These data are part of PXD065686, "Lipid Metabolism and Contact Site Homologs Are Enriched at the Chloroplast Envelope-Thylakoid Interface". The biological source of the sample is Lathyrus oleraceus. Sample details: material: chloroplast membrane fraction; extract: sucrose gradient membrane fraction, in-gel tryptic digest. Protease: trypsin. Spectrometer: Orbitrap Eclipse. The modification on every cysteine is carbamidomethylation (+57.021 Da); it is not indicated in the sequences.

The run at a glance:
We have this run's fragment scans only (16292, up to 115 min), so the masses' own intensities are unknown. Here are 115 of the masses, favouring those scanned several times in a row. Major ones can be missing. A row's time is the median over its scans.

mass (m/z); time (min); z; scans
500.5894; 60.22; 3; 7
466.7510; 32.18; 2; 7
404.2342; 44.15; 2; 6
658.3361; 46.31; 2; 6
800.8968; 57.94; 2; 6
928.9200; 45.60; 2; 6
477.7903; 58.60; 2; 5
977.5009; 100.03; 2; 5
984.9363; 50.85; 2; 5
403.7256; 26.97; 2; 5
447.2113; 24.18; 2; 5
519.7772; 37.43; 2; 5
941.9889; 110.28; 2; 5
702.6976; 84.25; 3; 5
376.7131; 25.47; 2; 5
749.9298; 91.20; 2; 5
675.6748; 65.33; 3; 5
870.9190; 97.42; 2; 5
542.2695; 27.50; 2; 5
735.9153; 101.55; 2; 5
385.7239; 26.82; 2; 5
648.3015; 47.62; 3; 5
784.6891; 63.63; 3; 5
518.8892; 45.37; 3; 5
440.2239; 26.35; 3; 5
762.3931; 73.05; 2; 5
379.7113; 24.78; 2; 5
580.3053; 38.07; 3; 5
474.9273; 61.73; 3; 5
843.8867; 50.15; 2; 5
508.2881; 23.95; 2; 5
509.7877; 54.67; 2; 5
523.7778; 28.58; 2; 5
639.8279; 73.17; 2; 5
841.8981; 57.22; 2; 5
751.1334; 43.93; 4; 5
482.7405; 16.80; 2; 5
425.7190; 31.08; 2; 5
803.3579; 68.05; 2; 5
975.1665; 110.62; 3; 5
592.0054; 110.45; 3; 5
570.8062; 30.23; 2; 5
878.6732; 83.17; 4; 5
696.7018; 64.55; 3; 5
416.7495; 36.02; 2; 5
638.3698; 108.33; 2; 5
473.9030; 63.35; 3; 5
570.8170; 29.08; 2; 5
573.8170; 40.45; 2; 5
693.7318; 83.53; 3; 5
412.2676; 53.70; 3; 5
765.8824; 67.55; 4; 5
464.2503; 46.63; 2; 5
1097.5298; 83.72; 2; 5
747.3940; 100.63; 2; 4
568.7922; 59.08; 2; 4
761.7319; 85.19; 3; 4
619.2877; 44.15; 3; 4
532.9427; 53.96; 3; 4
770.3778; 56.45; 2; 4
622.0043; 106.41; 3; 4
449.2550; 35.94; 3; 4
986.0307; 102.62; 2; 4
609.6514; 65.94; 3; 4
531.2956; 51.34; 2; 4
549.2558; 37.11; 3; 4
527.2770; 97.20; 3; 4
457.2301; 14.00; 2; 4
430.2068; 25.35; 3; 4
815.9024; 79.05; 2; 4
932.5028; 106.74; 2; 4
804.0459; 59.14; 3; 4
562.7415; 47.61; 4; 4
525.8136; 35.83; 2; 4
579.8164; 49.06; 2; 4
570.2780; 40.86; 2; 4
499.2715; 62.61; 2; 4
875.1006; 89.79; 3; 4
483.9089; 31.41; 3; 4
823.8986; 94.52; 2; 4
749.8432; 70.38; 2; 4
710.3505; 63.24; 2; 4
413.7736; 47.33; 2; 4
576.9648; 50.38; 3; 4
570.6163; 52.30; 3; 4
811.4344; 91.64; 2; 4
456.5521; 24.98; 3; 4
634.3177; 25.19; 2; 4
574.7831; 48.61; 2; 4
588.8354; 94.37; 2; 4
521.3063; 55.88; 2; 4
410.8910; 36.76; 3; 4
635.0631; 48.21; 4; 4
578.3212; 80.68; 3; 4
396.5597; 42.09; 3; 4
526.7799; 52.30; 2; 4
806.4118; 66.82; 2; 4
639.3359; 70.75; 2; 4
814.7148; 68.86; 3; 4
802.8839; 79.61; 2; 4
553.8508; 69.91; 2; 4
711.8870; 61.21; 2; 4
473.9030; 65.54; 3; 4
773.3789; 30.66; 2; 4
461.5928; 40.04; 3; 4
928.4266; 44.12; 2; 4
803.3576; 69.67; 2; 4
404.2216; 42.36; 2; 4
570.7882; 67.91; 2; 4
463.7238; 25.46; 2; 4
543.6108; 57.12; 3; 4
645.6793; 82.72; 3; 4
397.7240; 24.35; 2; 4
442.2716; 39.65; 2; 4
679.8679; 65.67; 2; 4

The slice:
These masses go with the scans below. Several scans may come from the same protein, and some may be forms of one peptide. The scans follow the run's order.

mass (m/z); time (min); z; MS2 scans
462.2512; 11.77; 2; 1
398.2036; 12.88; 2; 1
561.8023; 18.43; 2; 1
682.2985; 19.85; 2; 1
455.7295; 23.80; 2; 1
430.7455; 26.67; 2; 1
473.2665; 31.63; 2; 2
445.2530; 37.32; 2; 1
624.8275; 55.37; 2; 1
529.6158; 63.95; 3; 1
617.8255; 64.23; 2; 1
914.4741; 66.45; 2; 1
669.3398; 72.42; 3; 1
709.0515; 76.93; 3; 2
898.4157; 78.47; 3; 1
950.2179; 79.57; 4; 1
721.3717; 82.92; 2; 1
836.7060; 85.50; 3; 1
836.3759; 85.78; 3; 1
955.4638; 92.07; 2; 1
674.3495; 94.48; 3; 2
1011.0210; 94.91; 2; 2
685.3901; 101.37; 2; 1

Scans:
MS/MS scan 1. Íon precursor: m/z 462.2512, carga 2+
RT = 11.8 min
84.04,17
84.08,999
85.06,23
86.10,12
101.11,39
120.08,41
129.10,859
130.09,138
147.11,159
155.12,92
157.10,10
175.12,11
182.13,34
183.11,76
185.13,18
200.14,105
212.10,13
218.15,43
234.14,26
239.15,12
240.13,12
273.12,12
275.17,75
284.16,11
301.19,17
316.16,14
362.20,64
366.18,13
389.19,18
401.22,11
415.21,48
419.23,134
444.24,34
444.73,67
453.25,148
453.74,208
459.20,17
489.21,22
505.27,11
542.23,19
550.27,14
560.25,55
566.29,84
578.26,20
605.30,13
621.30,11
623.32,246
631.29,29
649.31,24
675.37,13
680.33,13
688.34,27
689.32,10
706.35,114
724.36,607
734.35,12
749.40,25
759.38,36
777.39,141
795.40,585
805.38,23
Candidate: KATGFGSGAK (99%)
Fragment annotation:
mz,ion
147.11,y1
218.15,y2
275.17,y3
362.20,y4
419.23,y5
566.29,y6
623.32,y7
724.36,y8
795.40,y9
200.14,b2
301.19,b3
505.27,b5
706.35,b8
777.39,b9
389.19,b9^2+
129.10,y1-H2O
130.09,y1-NH3
401.22,y5-H2O
605.30,y7-H2O
182.13,b2-H2O
183.11,b2-NH3
284.16,b3-NH3
316.16,b7-H2O^2+
688.34,b8-H2O
759.38,b9-H2O
101.11,a1
749.40,a9
453.25,precursor-H2O^2+
453.74,precursor-NH3^2+
273.12,GSGA internal
84.08,immonium K-NH3
120.08,immonium F

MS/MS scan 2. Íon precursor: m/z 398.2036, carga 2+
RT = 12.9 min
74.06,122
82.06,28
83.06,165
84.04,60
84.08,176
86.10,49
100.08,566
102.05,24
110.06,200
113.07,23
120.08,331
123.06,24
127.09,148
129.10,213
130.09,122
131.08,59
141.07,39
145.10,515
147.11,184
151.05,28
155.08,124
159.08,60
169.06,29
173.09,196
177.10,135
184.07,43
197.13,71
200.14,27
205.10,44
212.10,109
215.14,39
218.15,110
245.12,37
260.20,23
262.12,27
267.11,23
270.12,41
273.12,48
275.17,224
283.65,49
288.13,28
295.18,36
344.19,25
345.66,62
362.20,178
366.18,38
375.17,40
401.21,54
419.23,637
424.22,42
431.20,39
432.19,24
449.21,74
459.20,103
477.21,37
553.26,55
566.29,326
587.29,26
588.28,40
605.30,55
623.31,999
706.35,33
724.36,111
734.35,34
Compared with scan 1, the neutral mass is about 128.10 Da lighter. Shared peaks include that scan's y1, y2, y3, y4, y5, y6, y7 and y8. Moved by the same mass: scan 1's b3 to 173.09 (b2 here).
Candidate: ATGFGSGAK (99%)
Fragment annotation:
mz,ion
147.11,y1
218.15,y2
275.17,y3
362.20,y4
419.23,y5
566.29,y6
283.65,y6^2+
623.31,y7
724.36,y8
173.09,b2
129.10,y1-H2O
130.09,y1-NH3
200.14,y2-H2O
344.19,y4-H2O
401.21,y5-H2O
605.30,y7-H2O
706.35,y8-H2O
155.08,b2-H2O
212.10,b3-H2O
145.10,a2
131.08,TG-CO internal
141.07,TG-H2O internal
159.08,TG internal
177.10,GF-CO internal
205.10,GF internal
262.12,GFG internal
273.12,GSGA internal
74.06,immonium T
84.08,immonium K-NH3
120.08,immonium F

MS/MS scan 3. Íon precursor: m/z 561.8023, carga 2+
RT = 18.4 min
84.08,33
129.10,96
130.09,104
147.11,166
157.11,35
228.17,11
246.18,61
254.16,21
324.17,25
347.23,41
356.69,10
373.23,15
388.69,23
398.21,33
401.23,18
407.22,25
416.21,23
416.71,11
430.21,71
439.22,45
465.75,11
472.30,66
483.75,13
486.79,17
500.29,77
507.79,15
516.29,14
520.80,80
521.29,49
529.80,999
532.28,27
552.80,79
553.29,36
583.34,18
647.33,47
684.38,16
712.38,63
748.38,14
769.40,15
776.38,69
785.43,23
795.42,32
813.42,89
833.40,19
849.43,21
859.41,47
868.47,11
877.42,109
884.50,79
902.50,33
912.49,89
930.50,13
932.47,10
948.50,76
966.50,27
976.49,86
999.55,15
Candidate: RPFVM(ox)ETVK (99%)
Fragment annotation:
mz,ion
147.11,y1
246.18,y2
347.23,y3
966.50,y8
483.75,y8^2+
254.16,b2
401.23,b3
500.29,b4
647.33,b5
324.17,b5^2+
776.38,b6
388.69,b6^2+
877.42,b7
439.22,b7^2+
976.49,b8
129.10,y1-H2O
130.09,y1-NH3
228.17,y2-H2O
902.50,y8-CH4SO
583.34,b5-CH4SO
712.38,b6-CH4SO
813.42,b7-CH4SO
859.41,b7-H2O
430.21,b7-H2O^2+
912.49,b8-CH4SO
373.23,a3
472.30,a4
748.38,a6
849.43,a7
948.50,a8
529.80,precursor-CH4SO^2+
552.80,precursor-H2O^2+
553.29,precursor-NH3^2+
84.08,immonium K-NH3

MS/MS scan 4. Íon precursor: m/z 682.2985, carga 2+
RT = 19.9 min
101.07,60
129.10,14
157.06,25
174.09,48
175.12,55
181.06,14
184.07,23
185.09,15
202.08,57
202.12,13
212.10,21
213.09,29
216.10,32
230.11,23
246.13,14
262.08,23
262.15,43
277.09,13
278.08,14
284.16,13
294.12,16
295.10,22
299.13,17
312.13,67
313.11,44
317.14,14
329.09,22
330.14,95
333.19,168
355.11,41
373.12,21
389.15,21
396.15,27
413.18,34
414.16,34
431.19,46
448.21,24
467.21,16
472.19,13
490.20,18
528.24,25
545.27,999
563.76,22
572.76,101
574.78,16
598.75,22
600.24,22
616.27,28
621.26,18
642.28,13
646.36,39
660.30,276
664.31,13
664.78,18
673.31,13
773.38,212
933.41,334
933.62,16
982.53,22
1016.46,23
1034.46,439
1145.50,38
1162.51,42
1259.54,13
Candidate: NSQTCLDPDASR (99%)
Fragment annotation:
mz,ion
175.12,y1
262.15,y2
333.19,y3
448.21,y4
545.27,y5
660.30,y6
773.38,y7
933.41,y8
467.21,y8^2+
1034.46,y9
1162.51,y10
202.08,b2
330.14,b3
431.19,b4
528.24,y5-NH3
642.28,y6-H2O
572.76,y10-H2O^2+
616.27,y11-H2O^2+
184.07,b2-H2O
312.13,b3-H2O
313.11,b3-NH3
413.18,b4-H2O
414.16,b4-NH3
174.09,a2
185.09,DP-CO internal
202.12,QT-CO internal
212.10,QT-H2O internal
213.09,DP internal
216.10,SQ internal
230.11,QT internal
262.08,TC internal
299.13,SQT-H2O internal
317.14,SQT internal
389.15,CLD internal
490.20,TCLD internal
101.07,immonium Q

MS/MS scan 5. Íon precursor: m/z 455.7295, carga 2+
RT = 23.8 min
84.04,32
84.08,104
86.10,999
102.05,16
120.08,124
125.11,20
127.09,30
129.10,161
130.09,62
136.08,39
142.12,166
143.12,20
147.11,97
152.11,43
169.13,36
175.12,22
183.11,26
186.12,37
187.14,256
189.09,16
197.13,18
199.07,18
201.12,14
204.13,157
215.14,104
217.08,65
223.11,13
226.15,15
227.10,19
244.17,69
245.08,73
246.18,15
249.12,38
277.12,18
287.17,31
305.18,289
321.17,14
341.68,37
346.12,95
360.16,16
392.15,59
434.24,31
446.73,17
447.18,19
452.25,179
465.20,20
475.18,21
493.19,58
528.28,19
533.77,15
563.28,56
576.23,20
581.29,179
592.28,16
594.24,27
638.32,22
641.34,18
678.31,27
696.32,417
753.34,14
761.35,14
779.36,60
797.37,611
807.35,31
Candidate: ITDEFTGK (99%)
Fragment annotation:
mz,ion
147.11,y1
204.13,y2
305.18,y3
452.25,y4
581.29,y5
696.32,y6
797.37,y7
215.14,b2
129.10,y1-H2O
130.09,y1-NH3
186.12,y2-H2O
287.17,y3-H2O
434.24,y4-H2O
563.28,y5-H2O
678.31,y6-H2O
779.36,y7-H2O
197.13,b2-H2O
187.14,a2
189.09,TD-CO internal
199.07,TD-H2O internal
217.08,TD internal
245.08,DE internal
249.12,FT internal
277.12,EF internal
346.12,TDE internal
392.15,DEF internal
493.19,TDEF internal
84.04,immonium E-H2O
84.08,immonium K-NH3
86.10,immonium L/I
102.05,immonium E
120.08,immonium F

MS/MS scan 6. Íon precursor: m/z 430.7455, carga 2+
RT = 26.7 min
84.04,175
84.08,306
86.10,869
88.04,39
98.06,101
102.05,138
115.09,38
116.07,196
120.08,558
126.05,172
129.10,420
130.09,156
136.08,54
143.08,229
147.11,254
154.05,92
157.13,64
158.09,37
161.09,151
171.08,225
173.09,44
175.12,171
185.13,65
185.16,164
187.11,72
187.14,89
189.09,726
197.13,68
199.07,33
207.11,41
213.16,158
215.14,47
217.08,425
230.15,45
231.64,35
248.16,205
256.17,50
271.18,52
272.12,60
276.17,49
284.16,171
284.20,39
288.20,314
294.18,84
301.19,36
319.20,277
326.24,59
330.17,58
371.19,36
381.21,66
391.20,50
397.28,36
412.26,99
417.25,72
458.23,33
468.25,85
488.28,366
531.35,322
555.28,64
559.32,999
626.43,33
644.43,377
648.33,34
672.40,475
Candidate: STIAAEIR (99%)
Fragment annotation:
mz,ion
175.12,y1
288.20,y2
417.25,y3
488.28,y4
559.32,y5
672.40,y6
189.09,b2
158.09,y1-NH3
271.18,y2-NH3
171.08,b2-H2O
284.16,b3-H2O
555.28,b6-H2O
161.09,a2
115.09,AA-CO internal
143.08,AA internal
157.13,IA-CO internal
185.13,IA internal
187.14,TI-CO internal
197.13,TI-H2O internal
215.14,TI internal
256.17,IAA internal
272.12,AAE internal
84.04,immonium E-H2O
86.10,immonium L/I
102.05,immonium E

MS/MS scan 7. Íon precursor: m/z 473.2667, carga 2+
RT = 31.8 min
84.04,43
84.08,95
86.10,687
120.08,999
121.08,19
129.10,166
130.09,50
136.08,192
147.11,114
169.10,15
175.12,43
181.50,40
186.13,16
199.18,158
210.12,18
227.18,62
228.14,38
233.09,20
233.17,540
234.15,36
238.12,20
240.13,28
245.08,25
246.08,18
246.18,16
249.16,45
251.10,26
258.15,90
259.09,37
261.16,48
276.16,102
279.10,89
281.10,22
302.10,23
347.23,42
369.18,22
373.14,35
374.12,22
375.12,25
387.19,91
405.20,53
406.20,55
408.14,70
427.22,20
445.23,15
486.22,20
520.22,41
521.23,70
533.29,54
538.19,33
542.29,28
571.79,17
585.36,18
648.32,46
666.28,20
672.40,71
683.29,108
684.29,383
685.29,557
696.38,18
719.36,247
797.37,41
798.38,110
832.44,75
Candidate: ILADGELSK (99%)
Fragment annotation:
mz,ion
147.11,y1
234.15,y2
347.23,y3
533.29,y5
648.32,y6
719.36,y7
832.44,y8
227.18,b2
129.10,y1-H2O
130.09,y1-NH3
258.15,y5-H2O^2+
199.18,a2
302.10,DGE internal
373.14,ADGE internal
387.19,GELS internal
84.04,immonium E-H2O
84.08,immonium K-NH3
86.10,immonium L/I

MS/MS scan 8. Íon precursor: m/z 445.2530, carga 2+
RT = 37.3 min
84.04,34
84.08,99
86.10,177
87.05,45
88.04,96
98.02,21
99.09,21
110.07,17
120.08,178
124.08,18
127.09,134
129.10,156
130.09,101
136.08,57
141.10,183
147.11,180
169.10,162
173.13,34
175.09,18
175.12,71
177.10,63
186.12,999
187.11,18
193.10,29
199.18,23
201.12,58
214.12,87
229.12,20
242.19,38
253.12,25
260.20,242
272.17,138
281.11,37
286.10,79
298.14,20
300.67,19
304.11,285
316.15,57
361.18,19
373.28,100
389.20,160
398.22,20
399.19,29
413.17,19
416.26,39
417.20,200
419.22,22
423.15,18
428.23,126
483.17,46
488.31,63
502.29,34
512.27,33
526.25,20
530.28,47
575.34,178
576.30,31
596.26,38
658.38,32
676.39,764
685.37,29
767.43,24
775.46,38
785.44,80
Candidate: NVTSDILK (99%)
Fragment annotation:
mz,ion
147.11,y1
260.20,y2
373.28,y3
488.31,y4
575.34,y5
676.39,y6
775.46,y7
214.12,b2
129.10,y1-H2O
130.09,y1-NH3
242.19,y2-H2O
658.38,y6-H2O
298.14,b3-NH3
87.05,a1
186.12,a2
173.13,VT-CO internal
201.12,VT internal
229.12,DI internal
286.10,TSD-H2O internal
304.11,TSD internal
316.15,SDI internal
417.20,TSDI internal
84.08,immonium K-NH3
86.10,immonium L/I
88.04,immonium D

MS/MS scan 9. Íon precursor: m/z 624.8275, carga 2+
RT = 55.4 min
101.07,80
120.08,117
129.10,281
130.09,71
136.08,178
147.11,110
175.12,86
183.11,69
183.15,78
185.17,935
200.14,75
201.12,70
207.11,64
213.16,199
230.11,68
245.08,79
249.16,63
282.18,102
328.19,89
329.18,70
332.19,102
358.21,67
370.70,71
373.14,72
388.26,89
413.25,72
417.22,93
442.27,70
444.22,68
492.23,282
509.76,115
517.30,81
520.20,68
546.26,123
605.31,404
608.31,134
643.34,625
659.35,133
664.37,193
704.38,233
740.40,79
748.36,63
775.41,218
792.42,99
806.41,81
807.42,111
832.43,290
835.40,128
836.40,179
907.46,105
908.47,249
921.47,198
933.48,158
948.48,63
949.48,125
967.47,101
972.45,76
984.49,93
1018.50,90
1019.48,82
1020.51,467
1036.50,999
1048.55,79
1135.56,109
Candidate: LVDEQFEQLK (99%)
Fragment annotation:
mz,ion
147.11,y1
388.26,y3
517.30,y4
664.37,y5
792.42,y6
921.47,y7
1036.50,y8
1135.56,y9
213.16,b2
328.19,b3
129.10,y1-H2O
130.09,y1-NH3
185.17,a2
373.14,DEQ internal
520.20,DEQF internal
101.07,immonium Q
120.08,immonium F

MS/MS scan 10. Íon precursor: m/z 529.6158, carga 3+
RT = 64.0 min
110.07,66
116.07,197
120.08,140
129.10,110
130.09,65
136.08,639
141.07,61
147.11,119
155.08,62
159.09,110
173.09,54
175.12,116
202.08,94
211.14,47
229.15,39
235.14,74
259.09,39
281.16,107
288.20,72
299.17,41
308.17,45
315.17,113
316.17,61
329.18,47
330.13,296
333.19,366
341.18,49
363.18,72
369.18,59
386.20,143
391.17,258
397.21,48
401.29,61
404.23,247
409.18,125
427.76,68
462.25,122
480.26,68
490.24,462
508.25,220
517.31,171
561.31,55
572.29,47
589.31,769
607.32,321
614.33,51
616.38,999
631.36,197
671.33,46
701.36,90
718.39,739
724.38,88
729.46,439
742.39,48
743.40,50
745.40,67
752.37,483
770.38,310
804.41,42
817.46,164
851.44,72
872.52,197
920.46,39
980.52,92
Candidate: EAAHVVYVSNLAWK (99%)
Fragment annotation:
mz,ion
147.11,y1
333.19,y2
404.23,y3
517.31,y4
631.36,y5
718.39,y6
817.46,y7
980.52,y8
409.18,b4
508.25,b5
607.32,b6
770.38,b7
129.10,y1-H2O
130.09,y1-NH3
316.17,y2-NH3
614.33,y5-NH3
701.36,y6-NH3
391.17,b4-H2O
490.24,b5-H2O
589.31,b6-H2O
752.37,b7-H2O
851.44,b8-H2O
173.09,a2
480.26,a5
742.39,a7
202.08,SN internal
308.17,AHV internal
315.17,SNL internal
386.20,SNLA internal
110.07,immonium H
136.08,immonium Y
159.09,immonium W

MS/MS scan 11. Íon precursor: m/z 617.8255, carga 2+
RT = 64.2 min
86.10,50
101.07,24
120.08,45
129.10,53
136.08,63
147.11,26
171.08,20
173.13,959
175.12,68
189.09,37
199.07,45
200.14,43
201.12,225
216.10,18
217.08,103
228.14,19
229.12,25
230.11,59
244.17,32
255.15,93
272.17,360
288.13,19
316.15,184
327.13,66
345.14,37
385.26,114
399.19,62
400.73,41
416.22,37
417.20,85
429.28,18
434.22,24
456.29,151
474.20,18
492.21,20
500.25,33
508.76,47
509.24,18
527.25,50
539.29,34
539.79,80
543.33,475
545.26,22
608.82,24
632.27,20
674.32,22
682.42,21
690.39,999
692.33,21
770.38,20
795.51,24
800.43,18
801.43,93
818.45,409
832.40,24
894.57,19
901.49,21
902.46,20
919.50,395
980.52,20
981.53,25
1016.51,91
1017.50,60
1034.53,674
Candidate: SLDTQFSALPR (99%)
Fragment annotation:
mz,ion
175.12,y1
272.17,y2
385.26,y3
456.29,y4
543.33,y5
690.39,y6
818.45,y7
919.50,y8
1034.53,y9
201.12,b2
316.15,b3
417.20,b4
545.26,b5
692.33,b6
255.15,y2-NH3
801.43,y7-NH3
400.73,y7-H2O^2+
901.49,y8-H2O
1016.51,y9-H2O
1017.50,y9-NH3
508.76,y9-H2O^2+
399.19,b4-H2O
527.25,b5-H2O
674.32,b6-H2O
173.13,a2
608.82,precursor-H2O^2+
189.09,DT-CO internal
199.07,DT-H2O internal
217.08,DT internal
229.12,LD internal
230.11,TQ internal
327.13,DTQ-H2O internal
345.14,DTQ internal
492.21,DTQF internal
86.10,immonium L/I
101.07,immonium Q
120.08,immonium F

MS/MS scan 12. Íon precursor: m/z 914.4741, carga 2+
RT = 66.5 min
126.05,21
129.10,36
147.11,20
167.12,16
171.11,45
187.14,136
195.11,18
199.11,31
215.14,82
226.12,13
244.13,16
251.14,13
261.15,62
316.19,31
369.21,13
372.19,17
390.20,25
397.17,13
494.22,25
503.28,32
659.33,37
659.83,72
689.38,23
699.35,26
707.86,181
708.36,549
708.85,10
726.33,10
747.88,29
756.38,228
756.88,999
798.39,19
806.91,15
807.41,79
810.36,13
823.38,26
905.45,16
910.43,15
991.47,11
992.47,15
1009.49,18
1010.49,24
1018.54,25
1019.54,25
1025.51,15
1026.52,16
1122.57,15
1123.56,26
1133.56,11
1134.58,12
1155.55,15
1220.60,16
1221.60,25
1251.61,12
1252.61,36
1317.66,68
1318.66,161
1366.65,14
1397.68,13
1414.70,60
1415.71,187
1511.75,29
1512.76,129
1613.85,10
Candidate: unknown
Seems to contain ions of: TITPPPSDTEVSVLENK, charge 2, m/z 913.97; its peaks: y1 147.11, b2 215.14, y2 261.15, b3 316.19, y3 390.20, y4 503.28, y6 689.38, y9 1018.54, y10 1133.56, y11 1220.60, y12 1317.66, y13 1414.70, y14 1511.75

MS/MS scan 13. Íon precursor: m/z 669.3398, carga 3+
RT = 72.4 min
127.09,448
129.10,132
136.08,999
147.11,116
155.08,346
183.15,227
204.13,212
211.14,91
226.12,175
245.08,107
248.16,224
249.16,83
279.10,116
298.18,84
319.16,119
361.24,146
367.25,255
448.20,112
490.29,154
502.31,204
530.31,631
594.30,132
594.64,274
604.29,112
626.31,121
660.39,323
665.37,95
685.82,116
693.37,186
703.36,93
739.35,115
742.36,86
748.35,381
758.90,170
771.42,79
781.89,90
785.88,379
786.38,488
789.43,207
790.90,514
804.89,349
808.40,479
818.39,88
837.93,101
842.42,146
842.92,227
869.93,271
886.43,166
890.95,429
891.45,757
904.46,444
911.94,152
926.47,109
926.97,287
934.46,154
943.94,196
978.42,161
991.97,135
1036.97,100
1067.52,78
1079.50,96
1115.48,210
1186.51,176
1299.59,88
Candidate: GPAPLSLALAHCDVGVEDGK (99%)
Fragment annotation:
mz,ion
147.11,y1
204.13,y2
319.16,y3
448.20,y4
604.29,y6
703.36,y7
818.39,y8
978.42,y9
1115.48,y10
1186.51,y11
1299.59,y12
685.82,y13^2+
742.36,y14^2+
785.88,y15^2+
842.42,y16^2+
890.95,y17^2+
594.30,y17^3+
926.47,y18^2+
155.08,b2
226.12,b3
129.10,y1-H2O
127.09,a2
298.18,PLS internal
594.64,y17^3+ iso1
786.38,y15^2+ iso1
842.92,y16^2+ iso1
891.45,y17^2+ iso1

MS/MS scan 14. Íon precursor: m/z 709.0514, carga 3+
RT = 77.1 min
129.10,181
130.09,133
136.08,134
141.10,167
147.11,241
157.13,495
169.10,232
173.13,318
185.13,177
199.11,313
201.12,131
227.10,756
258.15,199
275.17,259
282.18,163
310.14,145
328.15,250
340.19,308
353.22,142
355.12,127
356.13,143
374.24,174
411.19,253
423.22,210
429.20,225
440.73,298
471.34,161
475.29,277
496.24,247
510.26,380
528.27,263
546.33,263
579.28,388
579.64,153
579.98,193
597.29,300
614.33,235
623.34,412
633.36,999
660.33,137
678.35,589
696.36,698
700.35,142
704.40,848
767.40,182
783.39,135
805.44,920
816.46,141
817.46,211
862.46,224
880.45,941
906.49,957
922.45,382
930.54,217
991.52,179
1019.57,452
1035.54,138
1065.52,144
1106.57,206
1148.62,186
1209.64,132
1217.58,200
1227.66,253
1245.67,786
Candidate: no peptide assigned

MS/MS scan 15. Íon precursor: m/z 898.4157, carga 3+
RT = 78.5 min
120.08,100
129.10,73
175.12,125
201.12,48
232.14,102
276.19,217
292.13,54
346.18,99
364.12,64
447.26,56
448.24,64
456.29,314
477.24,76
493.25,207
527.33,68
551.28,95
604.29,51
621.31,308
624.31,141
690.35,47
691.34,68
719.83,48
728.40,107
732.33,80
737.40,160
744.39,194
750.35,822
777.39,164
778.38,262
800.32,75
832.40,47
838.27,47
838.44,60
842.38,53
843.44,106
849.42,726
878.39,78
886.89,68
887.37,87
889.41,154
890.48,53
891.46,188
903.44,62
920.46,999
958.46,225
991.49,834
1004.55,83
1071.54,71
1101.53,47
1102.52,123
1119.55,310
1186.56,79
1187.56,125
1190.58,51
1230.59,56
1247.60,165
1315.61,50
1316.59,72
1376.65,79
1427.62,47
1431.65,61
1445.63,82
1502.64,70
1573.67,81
Candidate: GKGYAFLTM(ox)DSEEGAQAAVEQFNGR at M+1 (99%)
Fragment annotation:
mz,ion
175.12,y1
232.14,y2
346.18,y3
493.25,y4
621.31,y5
750.35,y6
849.42,y7
920.46,y8
991.49,y9
1119.55,y10
1190.58,y11
1247.60,y12
1376.65,y13
477.24,b5
624.31,b6
737.40,b7
838.44,b8
1316.59,b12
1445.63,b13
1502.64,b14
1573.67,b15
886.89,b17^2+
604.29,y5-NH3
832.40,y7-NH3
903.44,y8-NH3
1101.53,y10-H2O
1102.52,y10-NH3
551.28,y10-H2O^2+
1230.59,y12-NH3
1427.62,b13-H2O
842.38,b16-H2O^2+
878.39,b17-NH3^2+
292.13,GYA internal
364.12,TM(ox)D internal
120.08,immonium F

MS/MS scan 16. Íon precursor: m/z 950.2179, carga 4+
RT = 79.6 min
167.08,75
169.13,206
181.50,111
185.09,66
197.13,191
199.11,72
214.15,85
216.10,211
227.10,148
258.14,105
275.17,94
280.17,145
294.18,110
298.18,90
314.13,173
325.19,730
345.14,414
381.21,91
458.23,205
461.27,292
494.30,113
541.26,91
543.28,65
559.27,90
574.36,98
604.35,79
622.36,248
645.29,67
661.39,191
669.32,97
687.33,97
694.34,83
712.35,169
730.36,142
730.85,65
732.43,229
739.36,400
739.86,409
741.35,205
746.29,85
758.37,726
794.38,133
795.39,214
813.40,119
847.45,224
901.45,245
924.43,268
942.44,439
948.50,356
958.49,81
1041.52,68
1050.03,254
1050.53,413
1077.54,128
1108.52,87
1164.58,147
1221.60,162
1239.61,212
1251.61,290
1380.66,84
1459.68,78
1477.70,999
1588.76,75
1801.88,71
Candidate: SQEITQAPPVSTTETEPSLPVQPESSETDASLSVQK (99%)
Fragment annotation:
mz,ion
275.17,y2
461.27,y4
574.36,y5
661.39,y6
732.43,y7
847.45,y8
948.50,y9
1077.54,y10
1164.58,y11
1251.61,y12
1380.66,y13
1477.70,y14
739.36,y14^2+
1801.88,y17
901.45,y17^2+
1050.03,y20^2+
216.10,b2
345.14,b3
458.23,b4
559.27,b5
687.33,b6
758.37,b7
1239.61,b12
258.14,y2-NH3
1459.68,y14-H2O
730.85,y14-NH3^2+
794.38,y15-H2O^2+
1041.52,y20-NH3^2+
541.26,b5-H2O
669.32,b6-H2O
1221.60,b12-H2O
167.08,PS-H2O internal
169.13,PV-CO internal
185.09,PS internal
197.13,PV internal
199.11,EP-CO internal
227.10,EP internal
280.17,PSL-H2O internal
294.18,PPV internal
298.18,PSL internal
314.13,EPS internal
325.19,PVQ internal
381.21,PPVS internal
494.30,PSLPV internal
622.36,PSLPVQ internal
739.86,y14^2+ iso1
1050.53,y20^2+ iso1

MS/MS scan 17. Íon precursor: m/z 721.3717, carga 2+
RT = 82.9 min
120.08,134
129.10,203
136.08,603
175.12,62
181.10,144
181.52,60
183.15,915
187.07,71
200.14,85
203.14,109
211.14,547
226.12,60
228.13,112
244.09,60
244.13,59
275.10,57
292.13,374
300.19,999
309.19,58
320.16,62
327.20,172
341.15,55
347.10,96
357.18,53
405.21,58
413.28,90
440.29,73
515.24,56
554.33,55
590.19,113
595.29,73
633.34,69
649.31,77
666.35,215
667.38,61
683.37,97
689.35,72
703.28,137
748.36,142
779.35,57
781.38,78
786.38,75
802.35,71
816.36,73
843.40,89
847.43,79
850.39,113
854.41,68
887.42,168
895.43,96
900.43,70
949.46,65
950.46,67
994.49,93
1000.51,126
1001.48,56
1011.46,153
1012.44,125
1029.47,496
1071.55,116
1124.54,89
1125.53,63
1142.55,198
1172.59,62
Candidate: QVVINECGELPIA (99%)
Fragment annotation:
mz,ion
203.14,y2
300.19,y3
413.28,y4
228.13,b2
327.20,b3
440.29,b4
554.33,b5
683.37,b6
843.40,b7
900.43,b8
1029.47,b9
1142.55,b10
309.19,b3-H2O
666.35,b6-NH3
1011.46,b9-H2O
1012.44,b9-NH3
1124.54,b10-H2O
1125.53,b10-NH3
200.14,a2
1001.48,a9
347.10,ECG internal
357.18,INE internal

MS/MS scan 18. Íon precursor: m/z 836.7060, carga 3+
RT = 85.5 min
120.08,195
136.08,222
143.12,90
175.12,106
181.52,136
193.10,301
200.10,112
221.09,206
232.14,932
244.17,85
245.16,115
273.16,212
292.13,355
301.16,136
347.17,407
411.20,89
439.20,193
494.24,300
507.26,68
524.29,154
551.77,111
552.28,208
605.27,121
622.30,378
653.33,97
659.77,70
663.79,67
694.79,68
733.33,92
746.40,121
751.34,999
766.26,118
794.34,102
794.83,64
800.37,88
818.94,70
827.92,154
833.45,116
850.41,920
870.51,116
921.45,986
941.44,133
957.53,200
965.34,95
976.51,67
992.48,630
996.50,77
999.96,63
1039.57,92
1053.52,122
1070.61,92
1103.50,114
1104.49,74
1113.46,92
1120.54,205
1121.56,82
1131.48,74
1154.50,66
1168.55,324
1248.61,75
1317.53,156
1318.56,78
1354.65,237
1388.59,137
Candidate: GYAFLTM(ox)DSEEGAQAAVEQFN(deam)GR (99%)
Fragment annotation:
mz,ion
175.12,y1
232.14,y2
347.17,y3
494.24,y4
622.30,y5
751.34,y6
850.41,y7
921.45,y8
992.48,y9
1120.54,y10
221.09,b2
292.13,b3
439.20,b4
552.28,b5
653.33,b6
800.37,b7
1317.53,b12
605.27,y5-NH3
733.33,y6-H2O
1103.50,y10-NH3
551.77,y10-H2O^2+
1113.46,b10-H2O
193.10,a2
411.20,a4
524.29,a5
200.10,AQ internal
120.08,immonium F
136.08,immonium Y

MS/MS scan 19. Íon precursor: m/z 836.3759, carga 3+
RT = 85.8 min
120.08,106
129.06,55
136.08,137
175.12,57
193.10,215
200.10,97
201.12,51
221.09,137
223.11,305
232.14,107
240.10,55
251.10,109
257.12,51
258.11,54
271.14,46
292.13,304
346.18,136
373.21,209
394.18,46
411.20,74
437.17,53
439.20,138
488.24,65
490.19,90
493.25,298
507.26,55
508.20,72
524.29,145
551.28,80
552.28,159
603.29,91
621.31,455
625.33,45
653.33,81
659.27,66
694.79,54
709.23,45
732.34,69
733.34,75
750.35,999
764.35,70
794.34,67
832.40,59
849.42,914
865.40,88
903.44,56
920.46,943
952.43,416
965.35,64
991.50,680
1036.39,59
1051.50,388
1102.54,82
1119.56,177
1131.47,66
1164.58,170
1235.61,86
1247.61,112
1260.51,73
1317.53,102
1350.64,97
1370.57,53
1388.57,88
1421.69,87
Compared with scan 18, the neutral mass is about 0.99 Da lighter. Shared peaks include scan 18's b2, b3, b4, b5, b6, b12, y1 and y2. Shifted by that mass: scan 18's y3 to 346.18, y4 to 493.25, y5 to 621.31, y6 to 750.35, y7 to 849.42.
Candidate: GYAFLTM(ox)DSEEGAQAAVEQFNGR (99%)
Fragment annotation:
mz,ion
175.12,y1
232.14,y2
346.18,y3
493.25,y4
621.31,y5
750.35,y6
849.42,y7
920.46,y8
991.50,y9
1119.56,y10
1247.61,y12
221.09,b2
292.13,b3
439.20,b4
552.28,b5
653.33,b6
1131.47,b10
1260.51,b11
1317.53,b12
1388.57,b13
732.34,y6-H2O
733.34,y6-NH3
832.40,y7-NH3
903.44,y8-NH3
1102.54,y10-NH3
551.28,y10-H2O^2+
1370.57,b13-H2O
193.10,a2
411.20,a4
524.29,a5
625.33,a6
129.06,GA internal
200.10,AQ internal
240.10,EQ-H2O internal
257.12,GAQ internal
258.11,EQ internal
271.14,AQA internal
120.08,immonium F
136.08,immonium Y

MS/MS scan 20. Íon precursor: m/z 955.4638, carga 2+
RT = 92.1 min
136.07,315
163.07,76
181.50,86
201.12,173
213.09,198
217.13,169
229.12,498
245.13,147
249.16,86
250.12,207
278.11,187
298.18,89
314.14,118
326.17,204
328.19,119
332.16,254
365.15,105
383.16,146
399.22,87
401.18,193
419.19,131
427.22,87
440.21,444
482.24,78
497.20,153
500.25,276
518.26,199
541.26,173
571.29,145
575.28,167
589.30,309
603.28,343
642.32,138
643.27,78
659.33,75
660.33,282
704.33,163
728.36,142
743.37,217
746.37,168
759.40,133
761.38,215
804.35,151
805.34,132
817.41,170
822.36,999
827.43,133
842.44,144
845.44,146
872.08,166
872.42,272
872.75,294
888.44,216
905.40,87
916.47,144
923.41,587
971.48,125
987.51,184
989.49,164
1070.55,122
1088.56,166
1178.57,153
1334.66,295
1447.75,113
Candidate: VEVPFSSVAATPDINYGSG (99%)
Fragment annotation:
mz,ion
163.07,y2
383.16,y4
497.20,y5
822.36,y8
923.41,y9
229.12,b2
328.19,b3
746.37,b7
845.44,b8
916.47,b9
987.51,b10
1088.56,b11
365.15,y4-H2O
804.35,y8-H2O
805.34,y8-NH3
905.40,y9-H2O
728.36,b7-H2O
827.43,b8-H2O
1070.55,b11-H2O
201.12,a2
326.17,EVP internal
332.16,PFS internal
419.19,PFSS internal
427.22,TPDI internal
440.21,PDIN internal
518.26,PFSSV internal
589.30,PFSSVA internal
603.28,PDINY internal
136.07,immonium Y

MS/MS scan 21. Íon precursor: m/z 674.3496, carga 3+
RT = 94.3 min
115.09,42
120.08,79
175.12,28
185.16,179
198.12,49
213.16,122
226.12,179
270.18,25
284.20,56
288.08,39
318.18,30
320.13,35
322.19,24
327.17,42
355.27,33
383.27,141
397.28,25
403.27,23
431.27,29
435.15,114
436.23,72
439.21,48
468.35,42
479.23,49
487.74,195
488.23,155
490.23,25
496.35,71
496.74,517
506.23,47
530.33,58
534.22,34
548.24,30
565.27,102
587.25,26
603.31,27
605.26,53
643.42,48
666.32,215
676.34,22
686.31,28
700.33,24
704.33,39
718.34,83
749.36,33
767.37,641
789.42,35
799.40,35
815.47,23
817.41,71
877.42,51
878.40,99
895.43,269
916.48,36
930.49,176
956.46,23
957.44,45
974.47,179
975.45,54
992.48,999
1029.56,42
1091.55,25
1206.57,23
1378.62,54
Candidate: IVIGLFGDDVPQTTENFR (99%)
Fragment annotation:
mz,ion
175.12,y1
322.19,y2
436.23,y3
565.27,y4
666.32,y5
767.37,y6
895.43,y7
992.48,y8
496.74,y8^2+
1091.55,y9
1206.57,y10
1378.62,y12
213.16,b2
383.27,b4
496.35,b5
643.42,b6
815.47,b8
930.49,b9
1029.56,b10
749.36,y6-H2O
877.42,y7-H2O
878.40,y7-NH3
439.21,y7-H2O^2+
974.47,y8-H2O
975.45,y8-NH3
487.74,y8-H2O^2+
488.23,y8-NH3^2+
185.16,a2
355.27,a4
468.35,a5
198.12,PQ-CO internal
226.12,PQ internal
270.18,VIG internal
284.20,IGL internal
288.08,GDD internal
318.18,GLF internal
320.13,FGD internal
327.17,PQT internal
431.27,IGLF internal
435.15,FGDD internal
120.08,immonium F

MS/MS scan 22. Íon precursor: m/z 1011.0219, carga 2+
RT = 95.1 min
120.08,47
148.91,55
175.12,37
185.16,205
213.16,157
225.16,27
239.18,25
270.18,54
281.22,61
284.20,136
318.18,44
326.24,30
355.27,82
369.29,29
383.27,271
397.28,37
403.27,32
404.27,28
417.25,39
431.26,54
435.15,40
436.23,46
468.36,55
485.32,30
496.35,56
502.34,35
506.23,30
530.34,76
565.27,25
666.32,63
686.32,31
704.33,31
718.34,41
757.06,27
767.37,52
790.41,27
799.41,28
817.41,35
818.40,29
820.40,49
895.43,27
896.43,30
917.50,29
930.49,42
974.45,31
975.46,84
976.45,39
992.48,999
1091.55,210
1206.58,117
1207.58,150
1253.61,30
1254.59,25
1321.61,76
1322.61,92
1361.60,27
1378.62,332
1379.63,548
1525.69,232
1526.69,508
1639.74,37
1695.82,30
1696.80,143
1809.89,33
Same neutral mass as scan 21, at another charge. Shared peaks include that scan's y4, y5, y6, y7, y8, y9, y10 and y12.
Candidate: IVIGLFGDDVPQTTENFR (99%)
Fragment annotation:
mz,ion
175.12,y1
436.23,y3
565.27,y4
666.32,y5
767.37,y6
895.43,y7
992.48,y8
1091.55,y9
1206.58,y10
1321.61,y11
1378.62,y12
1525.69,y13
213.16,b2
326.24,b3
383.27,b4
496.35,b5
930.49,b9
975.46,y8-NH3
1361.60,y12-NH3
896.43,y16-NH3^2+
185.16,a2
355.27,a4
468.36,a5
270.18,VIG internal
284.20,IGL internal
318.18,GLF internal
431.26,IGLF internal
435.15,FGDD internal
120.08,immonium F
1207.58,y10 iso1
1322.61,y11 iso1
1379.63,y12 iso1

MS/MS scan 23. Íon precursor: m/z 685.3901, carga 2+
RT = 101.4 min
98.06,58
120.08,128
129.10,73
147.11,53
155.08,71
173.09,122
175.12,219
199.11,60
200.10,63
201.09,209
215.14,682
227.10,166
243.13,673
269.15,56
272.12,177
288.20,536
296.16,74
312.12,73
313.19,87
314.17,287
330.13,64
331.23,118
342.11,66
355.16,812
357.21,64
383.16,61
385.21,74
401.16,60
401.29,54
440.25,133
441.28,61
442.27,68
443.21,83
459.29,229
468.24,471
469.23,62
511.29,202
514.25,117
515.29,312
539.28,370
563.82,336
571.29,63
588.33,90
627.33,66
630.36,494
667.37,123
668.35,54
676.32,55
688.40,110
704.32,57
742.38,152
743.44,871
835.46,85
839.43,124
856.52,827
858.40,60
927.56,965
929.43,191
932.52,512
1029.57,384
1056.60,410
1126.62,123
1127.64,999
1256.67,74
Candidate: LEAEALLDNLIR (99%)
Fragment annotation:
mz,ion
175.12,y1
288.20,y2
401.29,y3
630.36,y5
743.44,y6
856.52,y7
927.56,y8
1056.60,y9
1127.64,y10
1256.67,y11
243.13,b2
314.17,b3
443.21,b4
514.25,b5
627.33,b6
296.16,b3-H2O
215.14,a2
173.09,EA-CO internal
201.09,EA internal
272.12,AEA internal
312.12,EAE-H2O internal
330.13,EAE internal
385.21,AEAL internal
401.16,EAEA internal

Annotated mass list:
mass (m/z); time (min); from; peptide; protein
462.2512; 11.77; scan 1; KATGFGSGAK; Small ribosomal subunit protein uS5c (A0A9D4ZVY5)
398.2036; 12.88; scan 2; ATGFGSGAK; Small ribosomal subunit protein uS5c (A0A9D4ZVY5)
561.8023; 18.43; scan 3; RPFVM(ox)ETVK; 7-hydroxymethyl chlorophyll a reductase, chloroplastic (A0A9D4W8Y7)
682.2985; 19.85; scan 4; NSQTCLDPDASR; Glucose-1-phosphate adenylyltransferase (A0A9D5AFT4)
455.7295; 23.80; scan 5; ITDEFTGK; ATP synthase subunit beta (A0A9D4WEE2)
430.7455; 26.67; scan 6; STIAAEIR; NADH dehydrogenase [ubiquinone] 1 alpha subcomplex subunit 6 (A0A9D4XIP4)
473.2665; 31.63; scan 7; ILADGELSK; RPL15
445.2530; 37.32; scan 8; NVTSDILK; Small ribosomal subunit protein cS22 (A0A9D4WWD3)
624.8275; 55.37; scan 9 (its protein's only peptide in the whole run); LVDEQFEQLK; Lysine--tRNA ligase (A0A9D5AY10) (rests on one peptide)
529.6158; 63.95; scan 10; EAAHVVYVSNLAWK; RRM domain-containing protein (A0A9D4YED9)
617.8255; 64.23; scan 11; SLDTQFSALPR; a variant or close relative of ADP,ATP carrier protein (A0A9D4W1I7)
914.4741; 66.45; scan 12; no label; -
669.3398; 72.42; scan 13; GPAPLSLALAHCDVGVEDGK; petC
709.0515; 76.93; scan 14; no label; -
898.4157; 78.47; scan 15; GKGYAFLTM(ox)DSEEGAQAAVEQFNGR at M+1; RRM domain-containing protein (A0A9D4YED9)
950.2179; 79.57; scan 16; SQEITQAPPVSTTETEPSLPVQPESSETDASLSVQK; Uncharacterized protein (A0A9D4WYN2)
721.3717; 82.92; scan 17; QVVINECGELPIA; Peptidyl-prolyl cis-trans isomerase (A0A9D5ABT5)
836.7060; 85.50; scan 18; GYAFLTM(ox)DSEEGAQAAVEQFN(deam)GR; RRM domain-containing protein (A0A9D4YED9)
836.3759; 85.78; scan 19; GYAFLTM(ox)DSEEGAQAAVEQFNGR; RRM domain-containing protein (A0A9D4YED9)
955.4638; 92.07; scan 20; VEVPFSSVAATPDINYGSG; Plastid division protein PDV2 (A0A9D4VVP6)
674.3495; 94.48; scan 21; IVIGLFGDDVPQTTENFR; Peptidyl-prolyl cis-trans isomerase (A0A9D5ABT5)
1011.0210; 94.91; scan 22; IVIGLFGDDVPQTTENFR; Peptidyl-prolyl cis-trans isomerase (A0A9D5ABT5)
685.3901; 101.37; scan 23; LEAEALLDNLIR; Uncharacterized protein (A0A9D4WK44)

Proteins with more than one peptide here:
- Scans 1 and 2: 2 peptides of Small ribosomal subunit protein uS5c (KIW84_072995, A0A9D4ZVY5). These scans cover residues 140-149 of its 314 residues.
- Scans 10, 15, 18 and 19: 3 peptides of RRM domain-containing protein (KIW84_023984, A0A9D4YED9). These scans cover residues 126-150 and 181-194 of its 305 residues.
- Scans 17, 21 and 22: 2 peptides of Peptidyl-prolyl cis-trans isomerase (KIW84_066604, A0A9D5ABT5). These scans cover residues 101-118 and 237-249 of its 249 residues.